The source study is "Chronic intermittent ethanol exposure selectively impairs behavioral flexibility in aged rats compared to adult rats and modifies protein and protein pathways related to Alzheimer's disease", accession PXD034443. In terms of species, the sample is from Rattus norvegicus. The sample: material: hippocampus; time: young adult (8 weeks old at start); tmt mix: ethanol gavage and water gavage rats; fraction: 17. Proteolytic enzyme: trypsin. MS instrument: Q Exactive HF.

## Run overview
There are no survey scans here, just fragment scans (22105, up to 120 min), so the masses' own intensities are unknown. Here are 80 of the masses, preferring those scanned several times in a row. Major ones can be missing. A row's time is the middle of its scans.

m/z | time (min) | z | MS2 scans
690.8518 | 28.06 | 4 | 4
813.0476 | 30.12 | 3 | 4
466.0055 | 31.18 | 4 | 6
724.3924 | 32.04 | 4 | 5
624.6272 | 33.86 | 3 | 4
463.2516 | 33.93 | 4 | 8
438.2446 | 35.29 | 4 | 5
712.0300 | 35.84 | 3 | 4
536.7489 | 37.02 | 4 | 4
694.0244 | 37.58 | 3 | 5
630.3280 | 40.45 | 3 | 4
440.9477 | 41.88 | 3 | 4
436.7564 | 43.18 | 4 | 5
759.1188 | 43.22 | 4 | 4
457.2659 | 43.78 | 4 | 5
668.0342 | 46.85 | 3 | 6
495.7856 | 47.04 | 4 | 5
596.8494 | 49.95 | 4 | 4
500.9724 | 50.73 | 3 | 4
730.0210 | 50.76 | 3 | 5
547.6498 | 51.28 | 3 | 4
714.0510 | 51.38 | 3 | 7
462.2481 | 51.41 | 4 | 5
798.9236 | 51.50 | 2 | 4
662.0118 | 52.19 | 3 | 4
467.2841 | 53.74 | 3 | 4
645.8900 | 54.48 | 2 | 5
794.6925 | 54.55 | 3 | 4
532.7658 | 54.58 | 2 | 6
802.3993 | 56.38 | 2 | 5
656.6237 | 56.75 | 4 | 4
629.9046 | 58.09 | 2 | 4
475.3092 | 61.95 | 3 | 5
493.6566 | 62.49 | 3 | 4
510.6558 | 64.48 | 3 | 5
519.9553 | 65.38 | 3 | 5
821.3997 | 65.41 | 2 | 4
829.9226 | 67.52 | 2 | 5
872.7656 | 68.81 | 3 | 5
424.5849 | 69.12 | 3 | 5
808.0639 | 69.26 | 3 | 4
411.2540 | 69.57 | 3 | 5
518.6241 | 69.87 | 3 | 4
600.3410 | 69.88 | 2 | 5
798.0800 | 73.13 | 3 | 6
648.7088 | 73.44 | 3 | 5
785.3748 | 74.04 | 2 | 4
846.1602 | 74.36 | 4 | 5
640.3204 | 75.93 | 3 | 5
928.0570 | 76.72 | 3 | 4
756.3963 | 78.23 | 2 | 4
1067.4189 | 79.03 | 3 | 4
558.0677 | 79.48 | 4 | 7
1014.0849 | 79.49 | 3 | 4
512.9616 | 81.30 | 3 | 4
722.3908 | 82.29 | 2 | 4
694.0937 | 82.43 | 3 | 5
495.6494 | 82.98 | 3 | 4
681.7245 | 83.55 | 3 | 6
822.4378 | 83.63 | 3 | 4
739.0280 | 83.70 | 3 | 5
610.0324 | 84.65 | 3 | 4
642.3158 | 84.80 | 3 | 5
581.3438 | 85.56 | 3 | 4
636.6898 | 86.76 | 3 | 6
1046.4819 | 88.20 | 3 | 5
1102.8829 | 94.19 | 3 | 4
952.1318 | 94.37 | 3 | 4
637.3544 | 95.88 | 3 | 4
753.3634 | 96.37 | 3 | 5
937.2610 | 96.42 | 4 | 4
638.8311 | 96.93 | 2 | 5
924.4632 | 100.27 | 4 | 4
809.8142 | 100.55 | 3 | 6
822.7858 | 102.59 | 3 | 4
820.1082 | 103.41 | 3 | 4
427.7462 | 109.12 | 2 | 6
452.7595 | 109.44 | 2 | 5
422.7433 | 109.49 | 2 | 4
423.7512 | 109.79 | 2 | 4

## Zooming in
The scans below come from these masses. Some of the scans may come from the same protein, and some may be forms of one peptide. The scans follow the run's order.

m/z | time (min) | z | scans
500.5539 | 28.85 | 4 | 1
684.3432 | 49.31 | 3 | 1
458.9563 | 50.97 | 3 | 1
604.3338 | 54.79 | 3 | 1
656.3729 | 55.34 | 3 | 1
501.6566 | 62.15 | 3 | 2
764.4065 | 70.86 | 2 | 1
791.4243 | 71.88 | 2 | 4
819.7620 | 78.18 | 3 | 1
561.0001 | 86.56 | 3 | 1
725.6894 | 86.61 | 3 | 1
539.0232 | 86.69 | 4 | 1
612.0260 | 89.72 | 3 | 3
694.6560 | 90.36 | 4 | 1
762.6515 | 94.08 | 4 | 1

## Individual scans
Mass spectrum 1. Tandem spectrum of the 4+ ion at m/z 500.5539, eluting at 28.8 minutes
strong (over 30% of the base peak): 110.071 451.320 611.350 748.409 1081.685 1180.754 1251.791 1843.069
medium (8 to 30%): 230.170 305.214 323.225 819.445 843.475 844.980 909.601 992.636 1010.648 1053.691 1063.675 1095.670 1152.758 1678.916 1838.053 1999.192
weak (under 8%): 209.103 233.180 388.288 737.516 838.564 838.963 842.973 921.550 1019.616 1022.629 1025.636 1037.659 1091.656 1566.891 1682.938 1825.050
Marked peaks: y1 = 451.320, y2 = 611.350, y3 = 748.409, y4 = 819.445, b1 = 737.516, b2 = 838.564, b3 = 909.601, b4 = 1010.648, b5 = 1081.685, b6 = 1180.754, b7 = 1251.791, b4-18 = 992.636, b5-18 = 1063.675, a5 = 1053.691, a6 = 1152.758, precursor = 1999.192, internal AH = 209.103, imm(H) = 110.071, cleaved tag = 305.214
Likeliest peptide: [TMTpro]-K[TMTpro]TATAVAHC[Carbamidomethyl]K[TMTpro] 99%

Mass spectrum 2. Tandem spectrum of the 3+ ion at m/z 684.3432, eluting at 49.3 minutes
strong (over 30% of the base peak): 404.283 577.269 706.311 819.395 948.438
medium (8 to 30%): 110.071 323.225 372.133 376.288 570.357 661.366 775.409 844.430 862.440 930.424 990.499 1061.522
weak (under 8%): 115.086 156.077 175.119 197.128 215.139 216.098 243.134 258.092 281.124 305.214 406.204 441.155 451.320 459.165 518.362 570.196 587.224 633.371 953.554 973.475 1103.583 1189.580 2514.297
Marked peaks: y1 = 175.119, y4 = 406.204, y6 = 577.269, y7 = 706.311, y8 = 819.395, y9 = 948.438, y10 = 1061.522, y11 = 1189.580, b1 = 404.283, b3 = 661.366, b4 = 775.409, b5 = 862.440, b6 = 990.499, b7 = 1103.583, y9-18 = 930.424, b5-18 = 844.430, b6-17 = 973.475, a1 = 376.288, a3 = 633.371, internal LE-28 = 215.139, internal SQ = 216.098, internal LE = 243.134, internal PC[Carbamidomethyl] = 258.092, internal PC[Carbamidomethyl]N = 372.133, internal PC[Carbamidomethyl]NS = 459.165, internal PC[Carbamidomethyl]NSQ = 587.224, cleaved tag = 305.214
Likeliest peptide: [TMTpro]-VPC[Carbamidomethyl]NSQLEIEGNSSGR 99%

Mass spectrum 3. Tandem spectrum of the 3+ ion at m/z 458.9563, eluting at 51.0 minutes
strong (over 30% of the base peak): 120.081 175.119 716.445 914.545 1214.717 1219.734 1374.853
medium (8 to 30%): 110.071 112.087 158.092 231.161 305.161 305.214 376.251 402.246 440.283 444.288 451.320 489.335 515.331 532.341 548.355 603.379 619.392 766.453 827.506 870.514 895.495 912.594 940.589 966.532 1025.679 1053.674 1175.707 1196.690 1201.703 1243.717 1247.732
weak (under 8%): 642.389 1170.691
Marked peaks: y1 = 175.119, y4 = 548.355, y5 = 619.392, y6 = 716.445, y8 = 914.545, b1(2+) = 231.161, b5 = 827.506, b6 = 940.589, b7 = 1053.674, y1-17 = 158.092, y2-17 = 305.161, b3-17 = 642.389, a6 = 912.594, a7 = 1025.679, precursor = 1374.853, imm(R-17) = 112.087, imm(F) = 120.081, cleaved tag = 305.214
Likeliest peptide: [TMTpro]-RPTPALLFR 99%

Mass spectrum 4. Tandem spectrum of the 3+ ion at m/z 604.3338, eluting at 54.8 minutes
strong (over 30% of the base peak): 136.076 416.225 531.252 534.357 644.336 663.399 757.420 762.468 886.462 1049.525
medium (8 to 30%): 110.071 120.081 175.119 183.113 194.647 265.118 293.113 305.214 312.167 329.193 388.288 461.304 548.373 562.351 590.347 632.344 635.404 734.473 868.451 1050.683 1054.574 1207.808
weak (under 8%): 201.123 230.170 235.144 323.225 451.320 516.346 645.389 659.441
Marked peaks: y1 = 175.119, y3 = 329.193, y4 = 416.225, y5 = 531.252, y6 = 644.336, y7 = 757.420, y8 = 886.462, y9 = 1049.525, b2 = 534.357, b3 = 663.399, b4 = 762.468, b6 = 1054.574, y3-17 = 312.167, y8-18 = 868.451, b2-18 = 516.346, b3-18 = 645.389, a3 = 635.404, a4 = 734.473, internal YE-28 = 265.118, internal YE = 293.113, internal K[TMTpro]E = 562.351, imm(Y) = 136.076, cleaved tag = 305.214
Likeliest peptide: TK[TMTpro]EVYELLDSPGR 99%

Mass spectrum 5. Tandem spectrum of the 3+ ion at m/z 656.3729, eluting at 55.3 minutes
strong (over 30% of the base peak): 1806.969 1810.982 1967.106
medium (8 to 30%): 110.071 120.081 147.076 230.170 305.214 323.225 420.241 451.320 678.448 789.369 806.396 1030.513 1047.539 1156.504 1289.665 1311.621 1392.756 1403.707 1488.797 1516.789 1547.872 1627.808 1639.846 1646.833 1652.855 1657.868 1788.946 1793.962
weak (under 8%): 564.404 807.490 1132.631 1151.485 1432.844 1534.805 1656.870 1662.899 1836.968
Marked peaks: y1 = 451.320, y2 = 564.404, y3 = 678.448, y4 = 807.490, y9 = 1432.844, y10 = 1547.872, b1 = 420.241, b4 = 806.396, b6 = 1047.539, b8 = 1289.665, b9 = 1403.707, b10 = 1516.789, b4-17 = 789.369, b6-17 = 1030.513, a10 = 1488.797, precursor = 1967.106, cleaved tag = 305.214
Likeliest peptide: [TMTpro]-DDRDLQIENLK[TMTpro] 99%

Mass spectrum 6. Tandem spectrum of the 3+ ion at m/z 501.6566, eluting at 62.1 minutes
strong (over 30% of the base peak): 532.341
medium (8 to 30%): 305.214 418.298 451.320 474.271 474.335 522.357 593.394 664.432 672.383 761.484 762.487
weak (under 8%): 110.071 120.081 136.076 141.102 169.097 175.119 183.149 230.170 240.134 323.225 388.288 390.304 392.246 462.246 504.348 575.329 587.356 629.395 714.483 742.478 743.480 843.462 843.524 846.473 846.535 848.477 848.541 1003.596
Marked peaks: y1 = 451.320, y2 = 522.357, y3 = 593.394, y4 = 664.432, y5 = 761.484, b1 = 418.298, b2 = 532.341, b3 = 629.395, b4 = 742.478, a1 = 390.304, a2 = 504.348, a4 = 714.483, internal PA-28 = 141.102, internal PA = 169.097, internal PAA = 240.134, cleaved tag = 305.214
Likeliest peptide: [TMTpro]-LNPLPAAAK[TMTpro] 99%

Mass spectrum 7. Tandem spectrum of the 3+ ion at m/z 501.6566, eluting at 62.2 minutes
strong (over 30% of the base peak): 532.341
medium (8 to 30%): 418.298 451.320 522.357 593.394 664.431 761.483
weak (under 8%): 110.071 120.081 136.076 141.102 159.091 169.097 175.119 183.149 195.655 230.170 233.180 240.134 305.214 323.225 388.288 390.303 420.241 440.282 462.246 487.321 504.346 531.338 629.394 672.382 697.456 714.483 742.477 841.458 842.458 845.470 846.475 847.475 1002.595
The same precursor as scan 6 and at about the same time. The peaks in common include scan 6's b2, b3, b4, y1, y2, y3, y4 and y5.
Marked peaks: y1 = 451.320, y2 = 522.357, y3 = 593.394, y4 = 664.431, y5 = 761.483, b1 = 418.298, b2 = 532.341, b3 = 629.394, b4 = 742.477, a1 = 390.303, a2 = 504.346, a4 = 714.483, internal PA-28 = 141.102, internal PA = 169.097, internal PAA = 240.134, cleaved tag = 305.214
Likeliest peptide: [TMTpro]-LNPLPAAAK[TMTpro] 99%

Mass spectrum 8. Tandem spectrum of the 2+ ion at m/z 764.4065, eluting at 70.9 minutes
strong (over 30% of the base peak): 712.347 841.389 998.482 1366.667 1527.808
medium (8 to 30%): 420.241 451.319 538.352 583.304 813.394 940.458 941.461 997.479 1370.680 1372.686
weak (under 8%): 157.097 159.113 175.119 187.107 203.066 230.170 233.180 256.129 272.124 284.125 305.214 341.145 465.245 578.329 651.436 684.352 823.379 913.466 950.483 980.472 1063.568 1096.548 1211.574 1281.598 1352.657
Marked peaks: y1 = 175.119, y7 = 950.483, y8 = 1063.568, b1 = 465.245, b2 = 578.329, precursor = 1527.808, cleaved tag = 305.214
Likeliest peptide: [TMTpro]-C[Carbamidomethyl]IWLNSQFR 90%

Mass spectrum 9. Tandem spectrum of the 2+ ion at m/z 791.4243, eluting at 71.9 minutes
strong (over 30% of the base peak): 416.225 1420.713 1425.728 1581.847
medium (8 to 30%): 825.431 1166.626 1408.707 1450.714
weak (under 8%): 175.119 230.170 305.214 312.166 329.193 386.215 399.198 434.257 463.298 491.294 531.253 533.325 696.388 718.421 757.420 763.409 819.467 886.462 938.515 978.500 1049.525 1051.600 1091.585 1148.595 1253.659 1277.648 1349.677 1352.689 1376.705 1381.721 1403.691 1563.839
Compared with scan 4, the neutral mass is about 229.15 Da lighter. Recurring here: scan 4's y1, y3, y4, y5, y7, y8 and y9. Shifted by that mass: scan 4's b3 to 434.257 (b1 here), b4 to 533.325 (b2 here), b6 to 825.431 (b4 here).
Marked peaks: y1 = 175.119, y3 = 329.193, y4 = 416.225, y5 = 531.253, y7 = 757.420, y8 = 886.462, y9 = 1049.525, y10 = 1148.595, b1 = 434.257, b2 = 533.325, b3 = 696.388, b4 = 825.431, b5 = 938.515, b6 = 1051.600, b7 = 1166.626, b8 = 1253.659, y3-17 = 312.166, y4-17 = 399.198, precursor = 1581.847, cleaved tag = 305.214
Likeliest peptide: [TMTpro]-EVYELLDSPGR 99%
Probably mixed in: [TMTpro]-WLNTPNTYLR (2+, m/z 791.44): b3 = 718.421, y6 = 763.409, b4 = 819.467, y8 = 978.500, y9 = 1091.585

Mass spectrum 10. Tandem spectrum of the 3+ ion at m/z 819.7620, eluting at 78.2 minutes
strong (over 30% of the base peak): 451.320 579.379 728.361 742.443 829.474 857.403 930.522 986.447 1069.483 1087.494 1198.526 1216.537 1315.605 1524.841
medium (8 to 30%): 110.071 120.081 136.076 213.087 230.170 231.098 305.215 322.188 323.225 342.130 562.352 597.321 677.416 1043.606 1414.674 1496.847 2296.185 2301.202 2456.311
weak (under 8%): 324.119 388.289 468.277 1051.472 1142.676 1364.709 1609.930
Marked peaks: y1 = 451.320, y2 = 579.379, y3 = 742.443, y4 = 829.474, y5 = 930.522, y6 = 1043.606, y7 = 1142.676, b1 = 468.277, b2 = 597.321, b3 = 728.361, b4 = 857.403, b5 = 986.447, b6 = 1087.494, b7 = 1216.537, b8 = 1315.605, b9 = 1414.674, y2-17 = 562.352, b6-18 = 1069.483, b7-18 = 1198.526, internal ET-18 = 213.087, internal ET = 231.098, imm(Y) = 136.076, cleaved tag = 305.215
Likeliest peptide: [TMTpro]-YEMEETEVVITSYQK[TMTpro] 99%

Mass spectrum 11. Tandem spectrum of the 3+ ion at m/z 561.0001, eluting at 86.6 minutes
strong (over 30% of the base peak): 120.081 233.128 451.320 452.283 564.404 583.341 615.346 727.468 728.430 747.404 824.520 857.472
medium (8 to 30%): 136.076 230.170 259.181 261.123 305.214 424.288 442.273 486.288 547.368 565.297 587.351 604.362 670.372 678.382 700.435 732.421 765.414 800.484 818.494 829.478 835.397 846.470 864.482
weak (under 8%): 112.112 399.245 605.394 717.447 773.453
Marked peaks: y1 = 451.320, y2 = 564.404, y3 = 727.468, y4 = 824.520, b1 = 452.283, b2 = 615.346, b3 = 728.430, b4 = 857.472, a1 = 424.288, a2 = 587.351, a3 = 700.435, a4 = 829.478, internal PY-28 = 233.128, internal PY = 261.123, imm(F) = 120.081, imm(Y) = 136.076, cleaved tag = 305.214
Likeliest peptide: [TMTpro]-FYLEPYLK[TMTpro] 99%

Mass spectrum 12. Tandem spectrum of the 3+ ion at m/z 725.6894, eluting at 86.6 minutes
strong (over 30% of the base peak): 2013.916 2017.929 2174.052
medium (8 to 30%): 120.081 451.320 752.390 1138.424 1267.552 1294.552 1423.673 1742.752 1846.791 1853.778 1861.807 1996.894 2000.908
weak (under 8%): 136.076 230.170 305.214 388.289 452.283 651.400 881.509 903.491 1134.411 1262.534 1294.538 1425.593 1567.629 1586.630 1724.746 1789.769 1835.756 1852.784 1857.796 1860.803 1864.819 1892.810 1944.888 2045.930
Marked peaks: y1 = 451.320, y3 = 651.400, y5 = 881.509, y9 = 1423.673, b1 = 452.283, b4 = 752.390, b8 = 1294.552, b9 = 1425.593, b12 = 1724.746, imm(F) = 120.081, cleaved tag = 305.214
Likeliest peptide: [TMTpro]-FNADEFEDMVAEK[TMTpro], carrying a sodium ion in place of a proton (+21.982 Da) at an undetermined site 90%

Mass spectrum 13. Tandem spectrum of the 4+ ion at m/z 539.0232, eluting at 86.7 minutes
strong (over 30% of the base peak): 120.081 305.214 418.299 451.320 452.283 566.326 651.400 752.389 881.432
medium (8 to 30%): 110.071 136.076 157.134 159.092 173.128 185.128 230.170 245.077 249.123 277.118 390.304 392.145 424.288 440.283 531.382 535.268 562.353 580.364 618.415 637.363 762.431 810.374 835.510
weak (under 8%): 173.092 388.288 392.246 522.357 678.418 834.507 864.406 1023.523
Against scan 12, the neutral mass is about 21.98 Da lighter. Recurring here: that scan's b1, b4, y1 and y3.
Marked peaks: y1 = 451.320, y2 = 580.364, y3 = 651.400, b1 = 452.283, b2 = 566.326, b3 = 637.363, b4 = 752.389, b5 = 881.432, y2-18 = 562.353, b5-17 = 864.406, a1 = 424.288, internal DE = 245.077, internal EF-28 = 249.123, internal EF = 277.118, internal DEF = 392.145, imm(F) = 120.081, cleaved tag = 305.214
Likeliest peptide: [TMTpro]-FNADEFEDMVAEK[TMTpro] 99%

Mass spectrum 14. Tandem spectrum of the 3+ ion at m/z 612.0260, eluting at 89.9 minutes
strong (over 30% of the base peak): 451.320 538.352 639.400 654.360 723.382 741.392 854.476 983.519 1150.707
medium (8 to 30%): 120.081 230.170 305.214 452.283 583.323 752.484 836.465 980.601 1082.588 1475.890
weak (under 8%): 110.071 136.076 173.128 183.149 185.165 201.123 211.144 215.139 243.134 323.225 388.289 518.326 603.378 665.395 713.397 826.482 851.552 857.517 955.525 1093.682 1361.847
Marked peaks: y1 = 451.320, y2 = 538.352, y3 = 639.400, y4 = 752.484, y5 = 851.552, y6 = 980.601, y7 = 1093.682, b1 = 452.283, b2 = 583.323, b3 = 654.360, b4 = 741.392, b5 = 854.476, b6 = 983.519, b7 = 1082.588, b4-18 = 723.382, b5-18 = 836.465, a4 = 713.397, a5 = 826.482, a6 = 955.525, internal SI-28 = 173.128, internal SI = 201.123, internal IT = 215.139, internal IE = 243.134, imm(F) = 120.081, cleaved tag = 305.214
Likeliest peptide: [TMTpro]-FMASIEVITSK[TMTpro] 99%

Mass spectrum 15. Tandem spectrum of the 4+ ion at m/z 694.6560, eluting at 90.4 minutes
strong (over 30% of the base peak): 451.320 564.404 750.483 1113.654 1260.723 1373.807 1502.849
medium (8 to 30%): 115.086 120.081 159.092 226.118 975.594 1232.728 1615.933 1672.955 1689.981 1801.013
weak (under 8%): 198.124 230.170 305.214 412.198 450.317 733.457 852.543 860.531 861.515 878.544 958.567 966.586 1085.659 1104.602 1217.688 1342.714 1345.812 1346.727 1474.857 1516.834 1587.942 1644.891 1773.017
Marked peaks: y1 = 451.320, y2 = 564.404, y3 = 750.483, y4 = 878.544, y5 = 975.594, b2 = 852.543, b3 = 966.586, b4 = 1113.654, b5 = 1260.723, b6 = 1373.807, b7 = 1502.849, b8 = 1615.933, b9 = 1672.955, b10 = 1801.013, y3-17 = 733.457, y4-18 = 860.531, y4-17 = 861.515, y5-17 = 958.567, a4 = 1085.659, a5 = 1232.728, a6 = 1345.812, a7 = 1474.857, a8 = 1587.942, a10 = 1773.017, internal QP-28 = 198.124, internal QP = 226.118, internal PQW = 412.198, imm(F) = 120.081, imm(W) = 159.092, cleaved tag = 305.214
Likeliest peptide: [TMTpro]-K[TMTpro]DNFFIELGQPQWLK[TMTpro] 99%

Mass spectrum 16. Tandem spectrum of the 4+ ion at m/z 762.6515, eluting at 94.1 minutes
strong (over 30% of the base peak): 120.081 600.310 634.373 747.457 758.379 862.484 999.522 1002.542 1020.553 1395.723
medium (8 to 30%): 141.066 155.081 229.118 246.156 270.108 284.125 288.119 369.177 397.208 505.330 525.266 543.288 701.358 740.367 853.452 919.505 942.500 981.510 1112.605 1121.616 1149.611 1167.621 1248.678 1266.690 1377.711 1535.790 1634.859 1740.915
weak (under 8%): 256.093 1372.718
Marked peaks: y2 = 246.156, y5 = 543.288, y6 = 600.310, y7 = 701.358, y8 = 758.379, y10 = 942.500, y11 = 999.522, y12 = 1112.605, y15 = 1395.723, b2 = 505.330, b3 = 634.373, b4 = 747.457, b5 = 862.484, b6 = 919.505, b7 = 1020.553, b8 = 1167.621, b9 = 1266.690, y8-18 = 740.367, y9-18 = 853.452, y11-18 = 981.510, y15-18 = 1377.711, b7-18 = 1002.542, b8-18 = 1149.611, b9-18 = 1248.678, b12-18 = 1535.790, b13-18 = 1634.859, internal PG = 155.081, internal LD = 229.118, internal GTE-18 = 270.108, internal PGE = 284.125, internal GTE = 288.119, internal PAEA = 369.177, internal PGEL = 397.208, internal PGELGA = 525.266, imm(F) = 120.081
Likeliest peptide: [TMTpro]-SIELDGTFVGTEVPGELGALGTGPAEAR 99%

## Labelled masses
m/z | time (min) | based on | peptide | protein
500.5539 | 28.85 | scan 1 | [TMTpro]-K[TMTpro]TATAVAHC[Carbamidomethyl]K[TMTpro] | Rps16
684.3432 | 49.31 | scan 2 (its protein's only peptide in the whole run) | [TMTpro]-VPC[Carbamidomethyl]NSQLEIEGNSSGR | Smarca2 (rests on one peptide)
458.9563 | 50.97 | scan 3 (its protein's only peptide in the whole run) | [TMTpro]-RPTPALLFR | Ppp1r1b (rests on one peptide)
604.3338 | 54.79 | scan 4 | TK[TMTpro]EVYELLDSPGR | Paics
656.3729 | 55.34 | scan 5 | [TMTpro]-DDRDLQIENLK[TMTpro] | Hip1r
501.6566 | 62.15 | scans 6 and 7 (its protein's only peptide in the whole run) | [TMTpro]-LNPLPAAAK[TMTpro] | Mia3 (rests on one peptide)
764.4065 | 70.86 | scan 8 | [TMTpro]-C[Carbamidomethyl]IWLNSQFR | Usp7
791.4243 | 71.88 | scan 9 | [TMTpro]-EVYELLDSPGR | Paics
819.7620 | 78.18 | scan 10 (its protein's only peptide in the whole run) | [TMTpro]-YEMEETEVVITSYQK[TMTpro] | Cald1 (rests on one peptide)
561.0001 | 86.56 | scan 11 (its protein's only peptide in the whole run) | [TMTpro]-FYLEPYLK[TMTpro] | Uqcrb (rests on one peptide)
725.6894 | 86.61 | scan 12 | [TMTpro]-FNADEFEDMVAEK[TMTpro] plus a sodium ion in place of a proton (+21.982 Da), site not determined | Rpl10
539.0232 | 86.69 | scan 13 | [TMTpro]-FNADEFEDMVAEK[TMTpro] | Rpl10
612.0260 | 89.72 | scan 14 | [TMTpro]-FMASIEVITSK[TMTpro] | Slc8a2
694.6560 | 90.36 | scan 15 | [TMTpro]-K[TMTpro]DNFFIELGQPQWLK[TMTpro] | Slc8a2
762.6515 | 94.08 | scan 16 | [TMTpro]-SIELDGTFVGTEVPGELGALGTGPAEAR | Slc8a2

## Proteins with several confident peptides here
- Scans 4 and 9: 2 peptides of Bifunctional phosphoribosylaminoimidazole carboxylase/phosphoribosylaminoimidazole succinocarboxamide synthetase (Paics, P51583). These scans cover residues 18-30 of its 425 residues.
- Scans 14, 15 and 16: 3 peptides of Sodium/calcium exchanger 2 (Slc8a2, P48768). These scans cover residues 93-103, 279-306 and 604-618 of its 921 residues.